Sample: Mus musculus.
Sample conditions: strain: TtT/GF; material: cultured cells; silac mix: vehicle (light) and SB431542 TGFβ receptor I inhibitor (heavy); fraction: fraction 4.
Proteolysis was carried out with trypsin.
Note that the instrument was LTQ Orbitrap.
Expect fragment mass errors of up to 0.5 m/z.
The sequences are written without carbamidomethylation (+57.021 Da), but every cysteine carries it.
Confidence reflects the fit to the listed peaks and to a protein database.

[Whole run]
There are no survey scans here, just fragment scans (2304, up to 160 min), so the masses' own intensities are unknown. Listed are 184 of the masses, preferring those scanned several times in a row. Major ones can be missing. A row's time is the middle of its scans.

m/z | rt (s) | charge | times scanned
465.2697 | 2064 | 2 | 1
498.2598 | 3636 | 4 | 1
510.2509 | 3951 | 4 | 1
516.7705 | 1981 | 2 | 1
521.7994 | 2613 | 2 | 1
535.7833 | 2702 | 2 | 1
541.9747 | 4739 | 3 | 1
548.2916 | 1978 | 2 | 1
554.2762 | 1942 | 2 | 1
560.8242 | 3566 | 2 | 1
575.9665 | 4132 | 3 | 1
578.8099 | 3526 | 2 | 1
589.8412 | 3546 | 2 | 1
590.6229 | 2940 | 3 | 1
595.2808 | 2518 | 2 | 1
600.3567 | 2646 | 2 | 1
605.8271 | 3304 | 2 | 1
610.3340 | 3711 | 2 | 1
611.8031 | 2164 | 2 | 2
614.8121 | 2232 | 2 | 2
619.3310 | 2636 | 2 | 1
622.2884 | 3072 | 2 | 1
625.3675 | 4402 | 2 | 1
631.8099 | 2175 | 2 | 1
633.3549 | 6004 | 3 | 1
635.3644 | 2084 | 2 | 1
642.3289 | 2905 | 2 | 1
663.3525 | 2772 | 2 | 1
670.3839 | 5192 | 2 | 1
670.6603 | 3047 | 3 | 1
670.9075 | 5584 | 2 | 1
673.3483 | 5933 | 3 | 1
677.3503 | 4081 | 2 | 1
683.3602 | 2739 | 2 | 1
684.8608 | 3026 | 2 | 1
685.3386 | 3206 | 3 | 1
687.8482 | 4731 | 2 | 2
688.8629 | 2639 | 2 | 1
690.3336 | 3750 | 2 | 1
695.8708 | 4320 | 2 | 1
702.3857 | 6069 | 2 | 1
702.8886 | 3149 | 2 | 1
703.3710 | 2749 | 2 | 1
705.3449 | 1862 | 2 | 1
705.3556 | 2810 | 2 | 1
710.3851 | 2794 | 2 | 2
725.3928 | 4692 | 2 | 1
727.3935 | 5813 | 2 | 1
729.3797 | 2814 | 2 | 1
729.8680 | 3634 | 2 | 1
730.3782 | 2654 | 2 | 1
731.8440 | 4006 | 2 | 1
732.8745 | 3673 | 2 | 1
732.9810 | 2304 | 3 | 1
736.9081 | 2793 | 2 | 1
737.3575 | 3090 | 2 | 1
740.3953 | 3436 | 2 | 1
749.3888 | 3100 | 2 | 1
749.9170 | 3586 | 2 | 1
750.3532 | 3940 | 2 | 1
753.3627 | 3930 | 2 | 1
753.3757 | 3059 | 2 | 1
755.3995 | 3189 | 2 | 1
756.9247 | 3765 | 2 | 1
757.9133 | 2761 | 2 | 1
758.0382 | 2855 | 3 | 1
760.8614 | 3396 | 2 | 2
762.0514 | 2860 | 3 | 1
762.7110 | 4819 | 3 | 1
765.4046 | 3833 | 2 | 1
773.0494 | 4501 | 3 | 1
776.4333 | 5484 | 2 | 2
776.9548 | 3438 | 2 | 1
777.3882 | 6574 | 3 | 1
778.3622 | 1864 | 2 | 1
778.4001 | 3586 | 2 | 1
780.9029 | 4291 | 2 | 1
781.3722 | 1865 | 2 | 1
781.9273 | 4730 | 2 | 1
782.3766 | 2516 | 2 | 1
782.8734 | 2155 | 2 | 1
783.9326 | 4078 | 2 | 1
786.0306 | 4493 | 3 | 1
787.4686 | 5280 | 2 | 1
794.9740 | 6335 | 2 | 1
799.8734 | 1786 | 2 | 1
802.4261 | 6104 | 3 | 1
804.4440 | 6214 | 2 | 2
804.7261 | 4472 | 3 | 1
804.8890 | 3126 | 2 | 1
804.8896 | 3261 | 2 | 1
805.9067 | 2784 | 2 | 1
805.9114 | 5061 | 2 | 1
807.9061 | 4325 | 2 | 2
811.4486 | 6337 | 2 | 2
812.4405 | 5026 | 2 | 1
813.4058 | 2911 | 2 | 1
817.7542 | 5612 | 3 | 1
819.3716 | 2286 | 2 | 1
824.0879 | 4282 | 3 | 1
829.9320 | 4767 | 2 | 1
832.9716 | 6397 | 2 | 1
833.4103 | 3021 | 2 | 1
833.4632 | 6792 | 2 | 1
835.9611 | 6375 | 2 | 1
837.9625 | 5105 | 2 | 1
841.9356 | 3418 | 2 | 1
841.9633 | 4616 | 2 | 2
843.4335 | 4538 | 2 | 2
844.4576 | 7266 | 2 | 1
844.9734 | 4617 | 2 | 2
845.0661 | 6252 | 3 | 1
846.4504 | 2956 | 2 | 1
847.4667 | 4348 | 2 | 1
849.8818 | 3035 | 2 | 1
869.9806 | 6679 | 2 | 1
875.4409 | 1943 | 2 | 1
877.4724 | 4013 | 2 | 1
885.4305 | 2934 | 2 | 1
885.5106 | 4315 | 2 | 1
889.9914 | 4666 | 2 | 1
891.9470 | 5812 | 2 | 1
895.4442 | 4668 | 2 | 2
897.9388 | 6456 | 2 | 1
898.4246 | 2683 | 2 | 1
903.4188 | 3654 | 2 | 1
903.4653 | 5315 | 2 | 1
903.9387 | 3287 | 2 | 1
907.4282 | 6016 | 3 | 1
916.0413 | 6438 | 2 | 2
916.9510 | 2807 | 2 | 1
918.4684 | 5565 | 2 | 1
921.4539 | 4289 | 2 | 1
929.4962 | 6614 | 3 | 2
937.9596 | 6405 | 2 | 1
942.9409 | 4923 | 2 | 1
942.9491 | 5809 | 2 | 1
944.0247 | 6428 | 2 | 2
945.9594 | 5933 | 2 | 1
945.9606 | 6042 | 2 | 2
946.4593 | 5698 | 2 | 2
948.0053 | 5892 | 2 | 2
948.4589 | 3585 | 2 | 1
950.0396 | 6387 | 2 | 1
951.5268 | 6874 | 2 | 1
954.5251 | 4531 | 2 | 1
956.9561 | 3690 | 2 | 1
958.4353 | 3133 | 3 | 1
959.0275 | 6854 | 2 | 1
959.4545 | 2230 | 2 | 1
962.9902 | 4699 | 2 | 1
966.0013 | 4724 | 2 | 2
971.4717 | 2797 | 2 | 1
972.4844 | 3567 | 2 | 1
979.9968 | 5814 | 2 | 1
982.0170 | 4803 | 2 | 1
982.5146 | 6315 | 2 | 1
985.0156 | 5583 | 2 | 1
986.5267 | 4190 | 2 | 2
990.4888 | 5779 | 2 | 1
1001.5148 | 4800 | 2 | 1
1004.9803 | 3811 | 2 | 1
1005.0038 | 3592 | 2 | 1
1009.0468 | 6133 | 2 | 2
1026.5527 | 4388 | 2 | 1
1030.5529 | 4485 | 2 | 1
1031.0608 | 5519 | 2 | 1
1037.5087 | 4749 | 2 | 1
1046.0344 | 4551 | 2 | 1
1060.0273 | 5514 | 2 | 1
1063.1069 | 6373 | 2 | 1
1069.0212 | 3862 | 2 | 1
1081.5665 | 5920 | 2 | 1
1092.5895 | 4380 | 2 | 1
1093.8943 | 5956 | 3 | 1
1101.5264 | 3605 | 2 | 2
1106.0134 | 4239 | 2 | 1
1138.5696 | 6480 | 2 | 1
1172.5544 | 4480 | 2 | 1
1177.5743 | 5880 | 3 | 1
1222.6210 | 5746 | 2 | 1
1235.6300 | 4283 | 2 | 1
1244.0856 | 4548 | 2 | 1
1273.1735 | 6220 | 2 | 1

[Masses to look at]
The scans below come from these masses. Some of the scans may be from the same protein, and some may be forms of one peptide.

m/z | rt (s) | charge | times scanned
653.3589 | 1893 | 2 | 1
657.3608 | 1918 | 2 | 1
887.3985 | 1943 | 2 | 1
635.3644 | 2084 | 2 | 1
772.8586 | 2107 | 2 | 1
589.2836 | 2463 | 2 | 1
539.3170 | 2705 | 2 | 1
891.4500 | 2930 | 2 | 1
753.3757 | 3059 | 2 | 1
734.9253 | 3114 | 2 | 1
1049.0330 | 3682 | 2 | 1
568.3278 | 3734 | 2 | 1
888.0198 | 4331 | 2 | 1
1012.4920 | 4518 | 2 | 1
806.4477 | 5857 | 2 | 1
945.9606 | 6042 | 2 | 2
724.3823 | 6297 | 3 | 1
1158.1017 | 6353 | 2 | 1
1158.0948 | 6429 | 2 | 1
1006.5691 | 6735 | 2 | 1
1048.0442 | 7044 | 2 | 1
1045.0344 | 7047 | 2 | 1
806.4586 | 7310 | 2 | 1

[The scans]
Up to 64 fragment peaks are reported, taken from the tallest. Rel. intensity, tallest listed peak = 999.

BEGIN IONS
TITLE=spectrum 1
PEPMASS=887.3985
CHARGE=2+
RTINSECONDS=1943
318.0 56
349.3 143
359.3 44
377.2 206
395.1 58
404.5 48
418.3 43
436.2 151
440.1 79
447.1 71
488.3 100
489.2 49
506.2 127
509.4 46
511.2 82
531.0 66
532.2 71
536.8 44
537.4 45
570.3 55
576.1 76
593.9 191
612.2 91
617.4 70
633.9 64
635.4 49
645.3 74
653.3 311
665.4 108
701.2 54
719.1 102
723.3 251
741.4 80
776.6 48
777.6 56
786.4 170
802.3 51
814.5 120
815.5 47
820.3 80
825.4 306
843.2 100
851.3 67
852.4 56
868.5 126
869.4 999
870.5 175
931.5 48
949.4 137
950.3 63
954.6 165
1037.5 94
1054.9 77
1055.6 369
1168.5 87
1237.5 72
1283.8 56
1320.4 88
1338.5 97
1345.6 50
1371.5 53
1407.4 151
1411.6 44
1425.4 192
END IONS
Top hit: TTCQDITECQTSPAR(+6)
Est. probability: 99%
From: Fibulin-2 (Fbln2, P37889)
Assignments: 349.3: y3, 418.3: y4-H2O, 436.2: y4, 537.4: y5, 665.4: y6, 701.2: b6-H2O, 719.1: b6, 786.4: y13 2+, 802.3: b7-H2O, 820.3: b7, 825.4: y7, 931.5: b8-H2O, 949.4: b8, 950.3: b8 iso1, 954.6: y8, 1037.5: y9-H2O, 1055.6: y9, 1168.5: y10, 1237.5: b10, 1283.8: y11, 1320.4: b11-H2O, 1338.5: b11, 1407.4: b12-H2O, 1411.6: y12, 1425.4: b12

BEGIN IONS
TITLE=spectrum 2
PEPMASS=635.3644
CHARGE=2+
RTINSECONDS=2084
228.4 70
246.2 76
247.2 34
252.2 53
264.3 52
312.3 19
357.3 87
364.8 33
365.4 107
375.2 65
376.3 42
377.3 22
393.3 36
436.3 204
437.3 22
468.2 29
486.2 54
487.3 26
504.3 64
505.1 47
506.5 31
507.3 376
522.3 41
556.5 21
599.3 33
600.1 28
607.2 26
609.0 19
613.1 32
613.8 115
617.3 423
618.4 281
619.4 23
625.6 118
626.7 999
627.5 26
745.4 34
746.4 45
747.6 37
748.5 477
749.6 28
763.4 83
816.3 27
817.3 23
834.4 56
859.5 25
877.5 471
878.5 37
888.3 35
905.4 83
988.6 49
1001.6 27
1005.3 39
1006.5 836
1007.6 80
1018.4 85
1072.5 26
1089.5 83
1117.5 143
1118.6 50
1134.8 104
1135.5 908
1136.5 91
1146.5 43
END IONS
Top hit: K(+6)EEELQAALAR(+6)
Est. probability: 99%
From: Myosin-9 (Myh9, Q8VDD5) (or a close relative)
Assignments: 246.2: b2-H2O, 252.2: y2, 264.3: b2, 375.2: b3-H2O, 393.3: b3, 436.3: y4, 437.3: y4 iso1, 507.3: y5, 522.3: b4, 617.3: b5-H2O or y6-H2O, 626.7: parent-H2O 2+, 745.4: b6-H2O, 746.4: b6-NH3, 748.5: y7, 749.6: y7 iso1, 763.4: b6, 816.3: b7-H2O, 834.4: b7, 859.5: y8-H2O, 877.5: y8, 878.5: y8 iso1, 888.3: b8-NH3, 905.4: b8, 988.6: y9-H2O, 1006.5: y9, 1007.6: y9 iso1, 1018.4: b9, 1072.5: b10-NH3, 1089.5: b10, 1117.5: y10-H2O, 1118.6: y10-H2O iso1, 1135.5: y10, 1136.5: y10 iso1

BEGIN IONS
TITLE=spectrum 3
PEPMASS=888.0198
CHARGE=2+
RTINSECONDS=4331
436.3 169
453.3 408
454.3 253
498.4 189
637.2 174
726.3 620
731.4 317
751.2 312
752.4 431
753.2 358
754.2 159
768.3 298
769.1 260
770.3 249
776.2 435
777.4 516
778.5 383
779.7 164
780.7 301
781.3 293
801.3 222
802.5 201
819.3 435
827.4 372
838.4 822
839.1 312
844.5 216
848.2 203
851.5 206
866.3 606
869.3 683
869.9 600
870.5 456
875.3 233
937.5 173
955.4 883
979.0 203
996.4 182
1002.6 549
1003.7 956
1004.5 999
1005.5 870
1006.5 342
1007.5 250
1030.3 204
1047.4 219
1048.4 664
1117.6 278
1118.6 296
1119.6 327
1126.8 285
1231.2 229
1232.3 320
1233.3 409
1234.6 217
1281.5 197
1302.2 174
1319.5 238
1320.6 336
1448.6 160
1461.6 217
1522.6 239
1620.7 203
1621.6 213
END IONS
Top hit: SLILSEK(+6)EVLDLFEK(+6)
Est. probability: 55%
Runners-up: anything else [45%]
From: Protein diaphanous homolog 2 (Diaph2, O70566), if the peptide is right
Assignments: 731.4: y12 2+, 777.4: b7, 844.5: y14 2+, 869.3: y7, 1118.6: b10, 1461.6: y12

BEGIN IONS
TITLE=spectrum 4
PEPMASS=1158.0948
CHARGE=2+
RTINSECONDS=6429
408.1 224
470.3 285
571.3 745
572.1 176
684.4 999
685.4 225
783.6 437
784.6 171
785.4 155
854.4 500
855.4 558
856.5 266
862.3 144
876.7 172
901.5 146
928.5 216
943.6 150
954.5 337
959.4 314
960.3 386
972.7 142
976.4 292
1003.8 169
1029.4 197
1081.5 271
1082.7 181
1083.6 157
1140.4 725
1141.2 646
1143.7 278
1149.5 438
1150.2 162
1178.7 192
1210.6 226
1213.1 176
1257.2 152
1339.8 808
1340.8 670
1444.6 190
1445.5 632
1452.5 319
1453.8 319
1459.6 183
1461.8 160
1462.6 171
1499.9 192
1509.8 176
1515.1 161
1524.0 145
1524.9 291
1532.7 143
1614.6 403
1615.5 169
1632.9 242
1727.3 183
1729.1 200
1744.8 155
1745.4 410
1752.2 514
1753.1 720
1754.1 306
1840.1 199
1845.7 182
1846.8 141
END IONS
Top hit: QGQYSPMAIEEQVAVIYAGVR(+6)
Est. probability: 99%
From: ATP synthase F(1) complex subunit alpha, mitochondrial (Atp5f1a, Q03265)
Assignments: 408.1: y4, 571.3: y5, 572.1: y5 iso1, 684.4: y6, 685.4: y6 iso1, 783.6: y7, 784.6: y7 iso1, 854.4: y8, 876.7: y16 2+, 959.4: b9-NH3, 976.4: b9, 1081.5: y10, 1149.5: parent-H2O 2+, 1210.6: y11, 1339.8: y12, 1340.8: y12 iso1, 1444.6: b13-NH3, 1452.5: y13, 1461.8: b13, 1524.0: y14, 1532.7: b14, 1744.8: b16, 1752.2: y16

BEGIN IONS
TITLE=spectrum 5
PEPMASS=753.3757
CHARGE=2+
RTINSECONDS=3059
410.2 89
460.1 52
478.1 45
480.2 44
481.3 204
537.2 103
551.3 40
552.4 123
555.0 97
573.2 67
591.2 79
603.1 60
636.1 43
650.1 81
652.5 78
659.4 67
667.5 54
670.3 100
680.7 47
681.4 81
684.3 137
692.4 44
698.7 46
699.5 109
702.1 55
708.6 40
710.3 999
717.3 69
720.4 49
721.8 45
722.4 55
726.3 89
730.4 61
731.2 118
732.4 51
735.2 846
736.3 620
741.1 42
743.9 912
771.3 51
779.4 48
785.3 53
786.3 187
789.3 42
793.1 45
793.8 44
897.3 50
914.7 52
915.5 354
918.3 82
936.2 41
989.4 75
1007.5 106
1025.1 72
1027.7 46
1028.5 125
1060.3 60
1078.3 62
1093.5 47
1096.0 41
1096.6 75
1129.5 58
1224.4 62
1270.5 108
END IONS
Top hit: STTSTIESFAAQEK(+6)
Est. probability: 99%
From: Luc7-like protein 3 (Luc7l3, Q5SUF2)
Assignments: 410.2: y3, 460.1: b5-H2O, 478.1: b5, 481.3: y4, 552.4: y5, 573.2: b6-H2O, 591.2: b6, 659.4: y12 2+, 681.4: y6-H2O, 692.4: a7, 699.5: y6, 710.3: y13 2+, 720.4: b7, 743.9: parent-H2O 2+, 779.4: a8, 786.3: y7, 789.3: b8-H2O, 915.5: y8, 1007.5: b10-H2O, 1028.5: y9, 1096.6: b11, 1129.5: y10, 1224.4: b12

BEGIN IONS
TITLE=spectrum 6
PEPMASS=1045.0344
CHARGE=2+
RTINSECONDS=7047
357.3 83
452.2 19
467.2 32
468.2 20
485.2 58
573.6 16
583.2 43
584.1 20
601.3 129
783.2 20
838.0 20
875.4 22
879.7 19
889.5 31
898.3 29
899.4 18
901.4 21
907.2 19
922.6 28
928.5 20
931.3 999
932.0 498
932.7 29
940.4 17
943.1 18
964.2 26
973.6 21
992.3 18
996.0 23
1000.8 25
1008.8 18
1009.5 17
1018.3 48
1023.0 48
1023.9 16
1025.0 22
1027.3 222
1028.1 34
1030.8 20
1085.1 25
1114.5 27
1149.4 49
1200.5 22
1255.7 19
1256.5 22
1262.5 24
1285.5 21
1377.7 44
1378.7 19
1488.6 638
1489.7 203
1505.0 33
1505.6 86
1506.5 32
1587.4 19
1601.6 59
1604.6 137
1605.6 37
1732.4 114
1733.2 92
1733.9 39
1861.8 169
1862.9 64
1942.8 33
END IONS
Top hit: VQPYLPELMECMLQPLK
Est. probability: 99%
From: Importin-4 (Ipo4, Q8VI75)
Assignments: 357.3: y3, 467.2: y4-H2O, 485.2: y4, 583.2: b5-H2O, 601.3: b5, 889.5: y7, 931.3: y15 2+, 940.4: b8, 1018.3: y8, 1149.4: y9, 1200.5: b10, 1262.5: y10, 1488.6: y12, 1489.7: y12 iso1, 1601.6: y13, 1604.6: b13, 1605.6: b13 iso1, 1861.8: y15, 1862.9: y15 iso1, 1942.8: b16

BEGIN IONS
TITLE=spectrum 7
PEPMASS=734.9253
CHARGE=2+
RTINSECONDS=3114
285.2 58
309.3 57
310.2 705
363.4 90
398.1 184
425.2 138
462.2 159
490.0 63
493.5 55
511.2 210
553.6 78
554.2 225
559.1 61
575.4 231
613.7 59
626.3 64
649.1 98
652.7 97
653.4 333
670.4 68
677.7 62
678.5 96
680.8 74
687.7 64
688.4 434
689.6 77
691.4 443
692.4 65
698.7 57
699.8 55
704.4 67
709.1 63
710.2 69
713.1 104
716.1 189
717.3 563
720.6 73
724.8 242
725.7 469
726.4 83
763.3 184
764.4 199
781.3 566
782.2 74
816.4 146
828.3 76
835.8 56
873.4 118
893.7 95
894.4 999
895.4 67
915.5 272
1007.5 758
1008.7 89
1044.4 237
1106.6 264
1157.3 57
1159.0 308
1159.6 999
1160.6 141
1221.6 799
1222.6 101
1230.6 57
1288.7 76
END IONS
Top hit: LK(+6)DVLLQVEDER(+6)
Est. probability: 99%
From: Myosin-9 (Myh9, Q8VDD5)
Assignments: 310.2: y2, 363.4: b3, 425.2: y3, 462.2: b4, 554.2: y4, 575.4: b5, 653.4: y5, 670.4: b6-H2O, 678.5: y11 2+, 688.4: b6, 725.7: parent-H2O 2+, 763.3: y6-H2O, 764.4: y6-NH3, 781.3: y6, 782.2: y6 iso1, 816.4: b7, 894.4: y7, 895.4: y7 iso1, 915.5: b8, 1007.5: y8, 1008.7: y8 iso1, 1106.6: y9, 1159.6: b10, 1160.6: b10 iso1, 1221.6: y10, 1222.6: y10 iso1, 1288.7: b11

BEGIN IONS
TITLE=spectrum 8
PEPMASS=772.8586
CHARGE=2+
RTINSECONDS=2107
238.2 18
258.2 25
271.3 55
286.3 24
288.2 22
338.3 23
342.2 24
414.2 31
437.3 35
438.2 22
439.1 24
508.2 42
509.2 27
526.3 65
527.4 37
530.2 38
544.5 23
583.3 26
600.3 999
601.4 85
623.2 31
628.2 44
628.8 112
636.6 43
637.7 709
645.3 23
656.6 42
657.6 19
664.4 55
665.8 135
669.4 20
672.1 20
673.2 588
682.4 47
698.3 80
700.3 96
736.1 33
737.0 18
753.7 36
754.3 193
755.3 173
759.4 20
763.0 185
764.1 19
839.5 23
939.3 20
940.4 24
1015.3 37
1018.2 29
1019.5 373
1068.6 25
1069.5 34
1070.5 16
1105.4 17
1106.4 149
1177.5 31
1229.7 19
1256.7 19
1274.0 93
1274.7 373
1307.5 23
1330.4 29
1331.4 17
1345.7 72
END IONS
Top hit: AQAPASPYNDYEGR(+6)
Est. probability: 99%
From: Retinoic acid-induced protein 3 (Gprc5a, Q8BHL4)
Assignments: 238.2: y2, 271.3: b3, 439.1: b5, 508.2: b6-H2O, 526.3: b6, 530.2: y4, 623.2: b7, 628.8: y11-H2O 2+, 637.7: y11 2+, 645.3: y5, 673.2: y12 2+, 759.4: y6, 1015.3: b10, 1019.5: y8, 1106.4: y9, 1177.5: y10, 1274.7: y11, 1307.5: b12, 1345.7: y12

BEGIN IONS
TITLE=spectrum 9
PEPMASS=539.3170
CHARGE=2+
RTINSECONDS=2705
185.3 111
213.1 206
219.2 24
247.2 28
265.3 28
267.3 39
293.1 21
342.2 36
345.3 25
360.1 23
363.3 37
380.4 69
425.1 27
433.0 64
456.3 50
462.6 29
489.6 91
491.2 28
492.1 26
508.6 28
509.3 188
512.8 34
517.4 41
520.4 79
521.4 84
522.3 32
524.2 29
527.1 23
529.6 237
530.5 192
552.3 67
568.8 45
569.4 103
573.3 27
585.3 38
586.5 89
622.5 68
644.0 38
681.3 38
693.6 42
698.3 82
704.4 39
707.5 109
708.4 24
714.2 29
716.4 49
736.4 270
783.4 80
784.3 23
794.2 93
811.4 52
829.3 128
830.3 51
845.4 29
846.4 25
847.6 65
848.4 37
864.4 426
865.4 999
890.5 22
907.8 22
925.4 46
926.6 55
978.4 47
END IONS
Top hit: VLENIELNK(+6)
Est. probability: 99%
From: Eukaryotic translation initiation factor 3 subunit L (Eif3l, Q8QZY1)
Assignments: 185.3: a2, 213.1: b2, 267.3: y2, 342.2: b3, 363.3: y3-NH3, 380.4: y3, 456.3: b4, 489.6: y8 2+, 491.2: y4-H2O, 509.3: y4, 552.3: b5-NH3, 569.4: b5, 681.3: b6-NH3, 698.3: b6, 736.4: y6, 783.4: a7, 811.4: b7, 865.4: y7, 925.4: b8, 978.4: y8

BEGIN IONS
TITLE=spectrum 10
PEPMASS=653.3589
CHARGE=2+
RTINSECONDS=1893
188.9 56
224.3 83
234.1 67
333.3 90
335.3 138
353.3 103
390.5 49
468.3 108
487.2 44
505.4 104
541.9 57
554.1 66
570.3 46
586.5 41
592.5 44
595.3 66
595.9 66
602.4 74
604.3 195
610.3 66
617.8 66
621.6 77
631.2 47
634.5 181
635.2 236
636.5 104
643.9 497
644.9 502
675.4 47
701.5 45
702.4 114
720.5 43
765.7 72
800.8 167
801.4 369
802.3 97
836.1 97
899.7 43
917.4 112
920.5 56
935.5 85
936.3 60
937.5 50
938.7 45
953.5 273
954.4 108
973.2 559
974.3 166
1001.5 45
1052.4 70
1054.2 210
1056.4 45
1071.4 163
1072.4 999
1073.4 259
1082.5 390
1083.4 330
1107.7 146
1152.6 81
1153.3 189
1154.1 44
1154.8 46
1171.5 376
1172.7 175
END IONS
Top hit: K(+6)VVGDVAYDEAK(+6)
Est. probability: 99%
From: C-1-tetrahydrofolate synthase, cytoplasmic (Mthfd1, Q922D8)
Assignments: 224.3: y2, 234.1: b2, 333.3: b3, 335.3: y3-H2O, 353.3: y3, 468.3: y4, 505.4: b5, 604.3: b6, 631.2: y5, 643.9: parent-H2O 2+, 675.4: b7, 702.4: y6, 801.4: y7, 802.3: y7 iso1, 935.5: b9-H2O, 953.5: b9, 954.4: b9 iso1, 973.2: y9, 974.3: y9 iso1, 1072.4: y10, 1073.4: y10 iso1, 1082.5: b10, 1083.4: b10 iso1, 1171.5: y11

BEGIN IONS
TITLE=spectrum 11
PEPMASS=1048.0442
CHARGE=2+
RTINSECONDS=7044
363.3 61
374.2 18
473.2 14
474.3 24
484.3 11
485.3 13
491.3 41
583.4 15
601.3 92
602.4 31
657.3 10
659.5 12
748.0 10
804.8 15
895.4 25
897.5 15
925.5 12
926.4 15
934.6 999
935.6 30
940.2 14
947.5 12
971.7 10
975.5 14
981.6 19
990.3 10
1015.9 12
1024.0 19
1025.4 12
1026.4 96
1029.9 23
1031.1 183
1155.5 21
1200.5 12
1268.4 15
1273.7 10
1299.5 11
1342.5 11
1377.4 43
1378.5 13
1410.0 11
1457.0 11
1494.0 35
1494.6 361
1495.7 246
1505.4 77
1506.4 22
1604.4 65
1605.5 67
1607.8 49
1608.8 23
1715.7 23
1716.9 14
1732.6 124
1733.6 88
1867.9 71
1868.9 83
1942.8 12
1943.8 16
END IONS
Compared with scan 6, this peptide measures about 6.02 Da heavier. The peaks in common include scan 6's b5 and b10. Moved by the same mass: scan 6's y3 to 363.3, y4 to 491.3, y7 to 895.4, y9 to 1155.5, y12 to 1494.6.
Top hit: VQPYLPELMECMLQPLK(+6)
Est. probability: 99%
From: Importin-4 (Ipo4, Q8VI75)
Assignments: 363.3: y3, 474.3: y4-NH3, 491.3: y4, 601.3: b5, 602.4: b5 iso1, 895.4: y7, 934.6: y15 2+, 1155.5: y9, 1200.5: b10, 1342.5: b11-H2O, 1494.6: y12, 1495.7: y12 iso1, 1607.8: y13, 1608.8: y13 iso1, 1715.7: b14-NH3, 1732.6: b14, 1733.6: b14 iso1, 1867.9: y15, 1868.9: y15 iso1

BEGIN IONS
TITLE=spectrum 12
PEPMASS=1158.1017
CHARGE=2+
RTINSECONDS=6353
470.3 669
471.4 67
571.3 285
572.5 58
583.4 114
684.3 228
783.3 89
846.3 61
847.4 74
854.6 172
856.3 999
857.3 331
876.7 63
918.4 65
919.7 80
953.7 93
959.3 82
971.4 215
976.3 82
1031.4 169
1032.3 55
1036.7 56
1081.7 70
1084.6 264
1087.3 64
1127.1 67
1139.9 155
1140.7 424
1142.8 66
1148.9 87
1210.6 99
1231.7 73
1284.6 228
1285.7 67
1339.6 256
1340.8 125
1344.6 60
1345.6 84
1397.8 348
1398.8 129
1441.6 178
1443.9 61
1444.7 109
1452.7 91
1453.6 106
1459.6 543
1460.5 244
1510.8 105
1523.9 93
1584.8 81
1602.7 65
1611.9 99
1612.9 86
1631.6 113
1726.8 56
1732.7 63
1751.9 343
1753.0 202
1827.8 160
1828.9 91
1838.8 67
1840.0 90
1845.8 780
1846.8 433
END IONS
Top hit: KDGSASGTTLLEALDCILPPTR
Est. probability: 99%
From: Elongation factor 1-alpha 1 (Eef1a1, P10126)
Assignments: 470.3: y4, 471.4: y4 iso1, 583.4: y5, 856.3: y7, 857.3: y7 iso1, 876.7: y16-H2O 2+, 918.4: b10, 971.4: y8, 1031.4: b11, 1032.3: b11 iso1, 1036.7: y20 2+, 1084.6: y9, 1142.8: b12-H2O, 1148.9: parent-H2O 2+, 1231.7: b13, 1284.6: y11, 1285.7: y11 iso1, 1344.6: b14, 1397.8: y12, 1398.8: y12 iso1, 1441.6: b15-H2O, 1459.6: b15, 1460.5: b15 iso1, 1510.8: y13, 1602.7: b16-NH3, 1611.9: y14, 1612.9: y14 iso1, 1732.7: b17, 1827.8: b18-H2O, 1838.8: y17-H2O, 1840.0: y17-NH3, 1845.8: b18, 1846.8: b18 iso1

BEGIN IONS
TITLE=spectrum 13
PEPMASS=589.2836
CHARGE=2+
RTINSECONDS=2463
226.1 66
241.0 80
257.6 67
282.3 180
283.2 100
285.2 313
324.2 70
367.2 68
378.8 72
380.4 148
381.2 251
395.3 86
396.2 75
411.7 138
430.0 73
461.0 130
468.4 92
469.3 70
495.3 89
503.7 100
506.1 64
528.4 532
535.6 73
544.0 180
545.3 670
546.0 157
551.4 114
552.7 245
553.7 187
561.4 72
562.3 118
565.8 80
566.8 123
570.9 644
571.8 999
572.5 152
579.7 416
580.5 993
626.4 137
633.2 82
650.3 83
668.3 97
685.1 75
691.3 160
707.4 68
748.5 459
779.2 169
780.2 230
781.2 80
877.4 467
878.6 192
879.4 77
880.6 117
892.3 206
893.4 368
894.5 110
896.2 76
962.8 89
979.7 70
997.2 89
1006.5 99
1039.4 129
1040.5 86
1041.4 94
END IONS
Top hit: GNEEGYFVTR(+6)
Est. probability: 99%
From: Fibulin-2 (Fbln2, P37889)
Assignments: 282.3: y2, 381.2: y3, 430.0: b4, 503.7: y8 2+, 528.4: y4, 580.5: parent-H2O 2+, 633.2: b6-NH3, 650.3: b6, 691.3: y5, 748.5: y6, 779.2: b7-H2O, 780.2: b7-NH3, 781.2: b7-NH3 iso1, 877.4: y7, 878.6: y7 iso1, 896.2: b8, 1006.5: y8

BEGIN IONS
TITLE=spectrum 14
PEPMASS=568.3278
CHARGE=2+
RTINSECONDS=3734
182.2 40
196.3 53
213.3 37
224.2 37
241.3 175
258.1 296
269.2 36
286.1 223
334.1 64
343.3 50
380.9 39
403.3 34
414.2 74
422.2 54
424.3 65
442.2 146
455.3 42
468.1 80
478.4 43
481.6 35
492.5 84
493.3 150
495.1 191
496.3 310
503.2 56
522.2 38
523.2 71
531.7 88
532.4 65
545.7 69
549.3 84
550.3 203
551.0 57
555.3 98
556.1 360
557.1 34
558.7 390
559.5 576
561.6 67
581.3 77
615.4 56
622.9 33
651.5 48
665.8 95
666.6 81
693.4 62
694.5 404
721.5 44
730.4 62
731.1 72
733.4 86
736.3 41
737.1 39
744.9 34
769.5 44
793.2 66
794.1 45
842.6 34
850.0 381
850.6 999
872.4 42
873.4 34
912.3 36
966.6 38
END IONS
Top hit: WVGVILDEAK(+6)
Est. probability: 99%
From: Dynactin subunit 1 (Dctn1, O08788)
Assignments: 224.2: y2, 258.1: a2, 286.1: b2, 343.3: b3, 414.2: a4, 424.3: b4-H2O, 442.2: b4, 468.1: y4, 555.3: b5, 559.5: parent-H2O 2+, 581.3: y5, 694.5: y6, 850.6: y8

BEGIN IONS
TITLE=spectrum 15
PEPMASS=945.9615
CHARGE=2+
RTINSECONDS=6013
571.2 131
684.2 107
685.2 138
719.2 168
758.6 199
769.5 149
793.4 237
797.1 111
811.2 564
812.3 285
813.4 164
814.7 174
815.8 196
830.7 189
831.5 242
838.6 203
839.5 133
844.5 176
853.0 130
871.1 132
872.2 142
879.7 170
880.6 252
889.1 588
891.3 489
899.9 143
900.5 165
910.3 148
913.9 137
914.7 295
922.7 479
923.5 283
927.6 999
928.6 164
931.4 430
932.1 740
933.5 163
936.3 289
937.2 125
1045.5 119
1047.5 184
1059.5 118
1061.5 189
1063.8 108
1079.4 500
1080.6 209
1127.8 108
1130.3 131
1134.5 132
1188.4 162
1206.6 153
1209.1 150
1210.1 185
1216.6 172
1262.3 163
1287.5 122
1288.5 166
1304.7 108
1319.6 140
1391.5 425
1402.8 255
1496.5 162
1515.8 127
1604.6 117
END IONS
Top hit: NATNVEQSFMTMAAEIK(+6)
Est. probability: 99%
From: Ras-related protein Rab-1A (Rab1a, P62821)
Assignments: 769.5: y7, 844.5: b8 or y15-H2O 2+, 889.1: y16 2+, 900.5: y8, 1047.5: y9, 1134.5: y10, 1206.6: b11-NH3, 1391.5: y12, 1496.5: b14, 1604.6: y14

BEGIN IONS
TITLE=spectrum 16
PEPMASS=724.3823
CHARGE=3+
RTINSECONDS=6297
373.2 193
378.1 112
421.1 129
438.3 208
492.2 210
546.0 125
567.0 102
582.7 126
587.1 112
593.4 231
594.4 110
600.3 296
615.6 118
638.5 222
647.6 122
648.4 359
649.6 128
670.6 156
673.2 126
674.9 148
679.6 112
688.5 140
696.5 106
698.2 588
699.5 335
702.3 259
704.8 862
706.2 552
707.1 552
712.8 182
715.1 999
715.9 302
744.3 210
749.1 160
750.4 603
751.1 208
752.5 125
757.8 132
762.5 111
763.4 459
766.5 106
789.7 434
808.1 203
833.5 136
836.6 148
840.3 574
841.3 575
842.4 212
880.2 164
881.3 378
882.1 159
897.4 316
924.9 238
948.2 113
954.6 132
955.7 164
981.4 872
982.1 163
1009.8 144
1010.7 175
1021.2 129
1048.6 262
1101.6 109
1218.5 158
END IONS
Top hit: DEGWLAEHMLILGITNPAGK(+6)
Est. probability: 99%
From: Phosphoenolpyruvate carboxykinase [GTP], mitochondrial (Pck2, Q8BH04)
Assignments: 378.1: y4, 492.2: y5, 593.4: y6, 594.4: y6 iso1, 648.4: b11 2+, 704.8: b12 2+, 706.2: y7, 750.4: y14 2+, 763.4: y8, 789.7: b14 2+, 840.3: b15 2+, 897.4: b16 2+, 981.4: b18 2+, 1009.8: b19 2+

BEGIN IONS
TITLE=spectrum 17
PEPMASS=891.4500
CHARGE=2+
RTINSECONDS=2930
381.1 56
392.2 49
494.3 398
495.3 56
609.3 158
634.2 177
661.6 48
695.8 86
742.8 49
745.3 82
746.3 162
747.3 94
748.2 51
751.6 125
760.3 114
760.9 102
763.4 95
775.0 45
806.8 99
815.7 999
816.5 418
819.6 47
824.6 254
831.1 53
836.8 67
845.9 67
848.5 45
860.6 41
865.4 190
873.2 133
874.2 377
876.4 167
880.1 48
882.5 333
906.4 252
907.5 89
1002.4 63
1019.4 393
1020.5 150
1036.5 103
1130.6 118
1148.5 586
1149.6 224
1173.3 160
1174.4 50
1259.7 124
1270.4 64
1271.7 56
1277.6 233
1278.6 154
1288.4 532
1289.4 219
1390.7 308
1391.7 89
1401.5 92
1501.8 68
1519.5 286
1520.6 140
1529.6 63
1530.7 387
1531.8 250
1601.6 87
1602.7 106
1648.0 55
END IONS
Top hit: K(+6)QELEEICHDLEAR(+6)
Est. probability: 99%
From: Myosin-9 (Myh9, Q8VDD5)
Assignments: 381.1: y3, 392.2: b3, 494.3: y4, 495.3: y4 iso1, 609.3: y5, 634.2: b5, 695.8: y11 2+, 745.3: b6-H2O, 746.3: y6 or b6-NH3, 760.3: y12 2+, 763.4: b6, 824.6: y13 2+, 848.5: a7, 876.4: b7, 882.5: parent-H2O 2+, 906.4: y7, 907.5: y7 iso1, 1002.4: y8-NH3, 1019.4: y8, 1020.5: y8 iso1, 1036.5: b8, 1148.5: y9, 1149.6: y9 iso1, 1173.3: b9, 1174.4: b9 iso1, 1270.4: b10-H2O, 1271.7: b10-NH3, 1277.6: y10, 1278.6: y10 iso1, 1288.4: b10, 1289.4: b10 iso1, 1390.7: y11, 1391.7: y11 iso1, 1401.5: b11, 1501.8: y12-H2O, 1519.5: y12, 1520.6: y12 iso1, 1530.7: b12, 1531.8: b12 iso1, 1601.6: b13, 1602.7: b13 iso1

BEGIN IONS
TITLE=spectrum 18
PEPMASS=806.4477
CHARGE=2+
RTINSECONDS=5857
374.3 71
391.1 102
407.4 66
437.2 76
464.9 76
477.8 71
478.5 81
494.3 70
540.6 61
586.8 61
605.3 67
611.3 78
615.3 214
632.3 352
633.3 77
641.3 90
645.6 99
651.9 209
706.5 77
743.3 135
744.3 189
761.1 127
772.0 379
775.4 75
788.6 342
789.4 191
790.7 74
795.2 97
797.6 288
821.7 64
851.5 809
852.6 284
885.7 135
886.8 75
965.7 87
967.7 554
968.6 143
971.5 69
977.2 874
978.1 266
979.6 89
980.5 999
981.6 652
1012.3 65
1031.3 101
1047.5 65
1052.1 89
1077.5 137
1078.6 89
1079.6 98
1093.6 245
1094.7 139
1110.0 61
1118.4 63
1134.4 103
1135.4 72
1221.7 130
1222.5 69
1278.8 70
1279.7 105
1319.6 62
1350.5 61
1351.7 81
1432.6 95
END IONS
Top hit: FNEQIEPIYALLR(+6)
Est. probability: 99%
From: General transcription factor IIE subunit 1 (Gtf2e1, Q9D0D5)
Assignments: 391.1: b3, 407.4: y3, 478.5: y4, 611.3: y10 2+, 615.3: b5-NH3, 632.3: b5, 633.3: b5 iso1, 641.3: y5, 743.3: b6-H2O, 744.3: b6-NH3, 761.1: b6, 797.6: parent-H2O 2+, 851.5: y7, 852.6: y7 iso1, 971.5: b8, 980.5: y8, 981.6: y8 iso1, 1093.6: y9, 1094.7: y9 iso1, 1134.4: b9, 1135.4: b9 iso1, 1221.7: y10, 1222.5: y10 iso1

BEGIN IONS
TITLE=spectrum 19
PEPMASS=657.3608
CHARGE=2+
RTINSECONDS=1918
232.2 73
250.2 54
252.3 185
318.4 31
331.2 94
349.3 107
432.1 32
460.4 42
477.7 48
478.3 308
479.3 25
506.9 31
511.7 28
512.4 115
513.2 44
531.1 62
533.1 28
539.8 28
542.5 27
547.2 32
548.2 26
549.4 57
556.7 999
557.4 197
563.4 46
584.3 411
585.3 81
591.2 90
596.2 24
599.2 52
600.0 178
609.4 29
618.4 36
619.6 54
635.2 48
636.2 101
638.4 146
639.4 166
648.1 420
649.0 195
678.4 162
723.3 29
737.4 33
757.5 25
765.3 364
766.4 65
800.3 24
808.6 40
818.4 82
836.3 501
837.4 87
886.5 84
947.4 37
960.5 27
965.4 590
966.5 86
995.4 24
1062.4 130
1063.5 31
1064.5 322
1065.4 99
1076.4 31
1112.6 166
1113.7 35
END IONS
Top hit: DK(+6)VEASSLPEAR(+6)
Est. probability: 99%
From: La-related protein 7 (Larp7, Q05CL8)
Assignments: 232.2: b2-H2O, 250.2: b2, 252.3: y2, 331.2: b3-H2O, 349.3: b3, 478.3: y4 or b4, 531.1: b5-H2O, 549.4: b5, 591.2: y5, 600.0: y11 2+, 636.2: b6, 648.1: parent-H2O 2+, 678.4: y6, 723.3: b7, 765.3: y7, 766.4: y7 iso1, 818.4: b8-H2O or y8-H2O, 836.3: y8 or b8, 947.4: y9-H2O, 965.4: y9, 966.5: y9 iso1, 1062.4: b10, 1063.5: b10 iso1, 1064.5: y10, 1065.4: y10 iso1

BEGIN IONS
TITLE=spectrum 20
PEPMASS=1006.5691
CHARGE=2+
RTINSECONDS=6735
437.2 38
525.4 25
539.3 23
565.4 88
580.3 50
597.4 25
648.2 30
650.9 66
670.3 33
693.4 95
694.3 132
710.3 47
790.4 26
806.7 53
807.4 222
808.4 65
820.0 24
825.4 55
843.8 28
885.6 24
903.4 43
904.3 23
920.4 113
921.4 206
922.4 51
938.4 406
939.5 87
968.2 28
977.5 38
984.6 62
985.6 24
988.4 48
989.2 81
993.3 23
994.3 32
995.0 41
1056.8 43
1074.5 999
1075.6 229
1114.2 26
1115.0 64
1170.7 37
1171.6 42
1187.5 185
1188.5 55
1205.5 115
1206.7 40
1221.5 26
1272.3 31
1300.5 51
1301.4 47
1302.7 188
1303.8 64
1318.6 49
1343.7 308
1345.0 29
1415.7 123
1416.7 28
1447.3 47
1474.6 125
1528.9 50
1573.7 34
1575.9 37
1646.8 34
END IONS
Top hit: GANIQLLDLPGIIEGAAQGR(+6)
Est. probability: 99%
From: Developmentally-regulated GTP-binding protein 2 (Drg2, Q9QXB9)
Assignments: 437.2: y4, 565.4: y6, 580.3: b6-NH3, 597.4: b6, 693.4: b7-NH3, 694.3: y7, 710.3: b7, 790.4: y8-NH3, 807.4: y8 or b8-H2O, 825.4: b8, 885.6: y17 2+, 903.4: y9-NH3, 904.3: y9-NH3 iso1, 920.4: y9 or b9-H2O, 921.4: b9-NH3, 922.4: b9-NH3 iso1, 938.4: b9, 939.5: b9 iso1, 977.5: y10, 1074.5: y11, 1075.6: y11 iso1, 1170.7: y12-NH3, 1187.5: y12, 1205.5: b12, 1206.7: b12 iso1, 1300.5: b13-H2O, 1301.4: b13-H2O iso1, 1302.7: y13, 1303.8: y13 iso1, 1318.6: b13, 1415.7: y14, 1416.7: y14 iso1, 1528.9: y15, 1575.9: b16, 1646.8: b17

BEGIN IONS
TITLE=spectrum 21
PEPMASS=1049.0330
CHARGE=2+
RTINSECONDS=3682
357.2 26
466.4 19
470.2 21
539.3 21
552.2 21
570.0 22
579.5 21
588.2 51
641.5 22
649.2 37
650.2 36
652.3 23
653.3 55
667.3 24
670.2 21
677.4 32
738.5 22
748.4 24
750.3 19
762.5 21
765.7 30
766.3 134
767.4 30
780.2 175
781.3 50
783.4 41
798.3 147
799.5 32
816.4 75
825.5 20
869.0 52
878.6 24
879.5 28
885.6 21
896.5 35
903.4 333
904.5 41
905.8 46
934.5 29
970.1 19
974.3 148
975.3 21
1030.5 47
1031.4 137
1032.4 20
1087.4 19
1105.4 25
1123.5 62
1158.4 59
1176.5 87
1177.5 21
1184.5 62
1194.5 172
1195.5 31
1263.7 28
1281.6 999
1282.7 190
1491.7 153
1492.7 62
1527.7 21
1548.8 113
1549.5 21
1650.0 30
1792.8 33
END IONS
Top hit: TGAMSTGPLPPLAPEGESVASK
Est. probability: 99%
From: Latent-transforming growth factor beta-binding protein 3 (Ltbp3, Q61810)
Assignments: 588.2: b7-H2O, 677.4: y7, 766.3: y16-H2O 2+ or y16-NH3 2+, 798.3: b9-H2O, 799.5: b9-H2O iso1, 816.4: b9, 869.0: y18 2+, 903.4: y9, 904.5: y9 iso1, 934.5: y19 2+, 974.3: y10, 975.3: y10 iso1, 1087.4: y11, 1105.4: b12-H2O, 1123.5: b12, 1176.5: b13-H2O, 1177.5: b13-H2O iso1, 1184.5: y12, 1194.5: b13, 1195.5: b13 iso1, 1281.6: y13, 1282.7: y13 iso1, 1491.7: y15, 1492.7: y15 iso1, 1548.8: y16, 1792.8: b19

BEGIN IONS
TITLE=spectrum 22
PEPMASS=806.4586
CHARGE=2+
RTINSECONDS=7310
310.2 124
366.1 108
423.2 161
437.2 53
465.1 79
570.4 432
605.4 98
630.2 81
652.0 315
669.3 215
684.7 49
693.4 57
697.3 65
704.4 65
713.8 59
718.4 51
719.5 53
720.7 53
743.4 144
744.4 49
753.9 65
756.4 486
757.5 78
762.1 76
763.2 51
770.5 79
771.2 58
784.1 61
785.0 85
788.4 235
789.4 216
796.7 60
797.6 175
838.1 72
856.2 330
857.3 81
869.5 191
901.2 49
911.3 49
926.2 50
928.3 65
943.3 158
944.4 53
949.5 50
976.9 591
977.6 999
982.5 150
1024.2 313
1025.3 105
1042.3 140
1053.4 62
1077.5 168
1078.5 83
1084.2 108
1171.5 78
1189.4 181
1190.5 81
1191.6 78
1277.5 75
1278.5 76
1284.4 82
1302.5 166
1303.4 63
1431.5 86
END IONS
Top hit: SSELAAALLSVFLER(+6)
Est. probability: 99%
From: Extended synaptotagmin-1 (Esyt1, Q3U7R1)
Assignments: 310.2: y2, 423.2: y3, 570.4: y4, 630.2: b7, 669.3: y5, 719.5: y13 2+, 743.4: b8, 744.4: b8 iso1, 756.4: y6, 757.5: y6 iso1, 797.6: parent-H2O 2+, 856.2: b9, 857.3: b9 iso1, 869.5: y7, 943.3: b10, 944.4: b10 iso1, 982.5: y8, 1042.3: b11, 1053.4: y9, 1171.5: b12-H2O, 1189.4: b12, 1190.5: b12 iso1, 1302.5: b13, 1303.4: b13 iso1, 1431.5: b14

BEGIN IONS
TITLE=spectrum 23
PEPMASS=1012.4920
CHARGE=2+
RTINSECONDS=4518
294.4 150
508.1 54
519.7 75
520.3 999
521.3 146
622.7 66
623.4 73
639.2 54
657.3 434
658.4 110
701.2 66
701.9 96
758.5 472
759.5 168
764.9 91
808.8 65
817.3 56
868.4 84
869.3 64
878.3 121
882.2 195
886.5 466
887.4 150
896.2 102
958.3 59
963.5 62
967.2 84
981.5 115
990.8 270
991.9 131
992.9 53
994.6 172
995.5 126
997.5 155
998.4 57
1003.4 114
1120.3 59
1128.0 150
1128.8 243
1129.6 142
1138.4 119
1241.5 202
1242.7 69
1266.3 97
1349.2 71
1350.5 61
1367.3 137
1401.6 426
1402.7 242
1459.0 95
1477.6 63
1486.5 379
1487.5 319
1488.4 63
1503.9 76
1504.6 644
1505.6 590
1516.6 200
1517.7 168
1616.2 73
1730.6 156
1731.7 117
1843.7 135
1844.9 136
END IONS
Top hit: TCFVDCLIEQTHPEIR(+6)
Est. probability: 99%
From: 116 kDa U5 small nuclear ribonucleoprotein component (Eftud2, O08810)
Assignments: 294.4: y2, 508.1: b4, 520.3: y4, 521.3: y4 iso1, 623.4: b5, 639.2: y5-H2O, 657.3: y5, 658.4: y5 iso1, 701.2: y11 2+, 758.5: y6, 759.5: y6 iso1, 808.8: y13 2+, 868.4: a7 or y7-H2O, 878.3: b7-H2O, 882.2: y14 2+, 886.5: y7, 887.4: y7 iso1, 896.2: b7, 981.5: a8, 997.5: y8-H2O, 1003.4: parent-H2O 2+, 1120.3: b9-H2O, 1128.8: y9, 1129.6: y9 iso1, 1138.4: b9, 1241.5: y10, 1242.7: y10 iso1, 1266.3: b10, 1350.5: b11-NH3, 1401.6: y11, 1402.7: y11 iso1, 1486.5: b12-H2O, 1487.5: b12-H2O iso1, 1504.6: b12, 1505.6: b12 iso1, 1516.6: y12, 1517.7: y12 iso1, 1730.6: b14, 1731.7: b14 iso1, 1843.7: b15, 1844.9: b15 iso1

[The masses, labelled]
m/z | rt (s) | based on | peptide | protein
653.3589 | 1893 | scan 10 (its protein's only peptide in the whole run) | K(+6)VVGDVAYDEAK(+6) | Mthfd1 (rests on one peptide)
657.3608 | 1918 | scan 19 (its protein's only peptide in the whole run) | DK(+6)VEASSLPEAR(+6) | Larp7 (rests on one peptide)
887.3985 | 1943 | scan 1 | TTCQDITECQTSPAR(+6) | Fbln2
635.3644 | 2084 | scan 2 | K(+6)EEELQAALAR(+6) | Myh9 (or a close relative)
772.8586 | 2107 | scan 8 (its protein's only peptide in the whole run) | AQAPASPYNDYEGR(+6) | Gprc5a (rests on one peptide)
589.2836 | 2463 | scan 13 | GNEEGYFVTR(+6) | Fbln2
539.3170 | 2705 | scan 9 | VLENIELNK(+6) | Eif3l
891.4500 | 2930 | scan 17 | K(+6)QELEEICHDLEAR(+6) | Myh9
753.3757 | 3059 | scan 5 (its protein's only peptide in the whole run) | STTSTIESFAAQEK(+6) | Luc7l3 (rests on one peptide)
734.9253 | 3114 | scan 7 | LK(+6)DVLLQVEDER(+6) | Myh9
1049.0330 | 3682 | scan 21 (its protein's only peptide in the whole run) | TGAMSTGPLPPLAPEGESVASK | Ltbp3 (rests on one peptide)
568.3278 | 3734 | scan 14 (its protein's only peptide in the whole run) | WVGVILDEAK(+6) | Dctn1 (rests on one peptide)
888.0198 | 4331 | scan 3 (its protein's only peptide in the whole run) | SLILSEK(+6)EVLDLFEK(+6) (uncertain) | Diaph2, if the peptide is right (rests on one peptide)
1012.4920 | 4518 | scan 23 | TCFVDCLIEQTHPEIR(+6) | Eftud2
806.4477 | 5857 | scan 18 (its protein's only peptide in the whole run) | FNEQIEPIYALLR(+6) | Gtf2e1 (rests on one peptide)
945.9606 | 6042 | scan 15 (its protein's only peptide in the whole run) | NATNVEQSFMTMAAEIK(+6) | Rab1a (rests on one peptide)
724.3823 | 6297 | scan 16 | DEGWLAEHMLILGITNPAGK(+6) | Pck2
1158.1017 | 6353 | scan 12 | KDGSASGTTLLEALDCILPPTR | Eef1a1
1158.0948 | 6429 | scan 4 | QGQYSPMAIEEQVAVIYAGVR(+6) | Atp5f1a
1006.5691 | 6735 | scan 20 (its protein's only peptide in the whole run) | GANIQLLDLPGIIEGAAQGR(+6) | Drg2 (rests on one peptide)
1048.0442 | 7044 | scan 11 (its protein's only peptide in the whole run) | VQPYLPELMECMLQPLK(+6) | Ipo4 (rests on one peptide)
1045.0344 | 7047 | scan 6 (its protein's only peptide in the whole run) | VQPYLPELMECMLQPLK | Ipo4 (rests on one peptide)
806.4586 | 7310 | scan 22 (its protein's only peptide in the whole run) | SSELAAALLSVFLER(+6) | Esyt1 (rests on one peptide)

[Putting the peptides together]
- Scans 1 and 13: 2 peptides of Fibulin-2 (Fbln2, P37889). These scans cover residues 1108-1122 and 1161-1170 of its 1221 residues.
- Scans 2, 7 and 17: 3 peptides of Myosin-9 (Myh9, Q8VDD5). These scans cover residues 910-923, 1081-1091 and 1844-1855 of its 1960 residues. 1 of the peptides could also come from a close relative.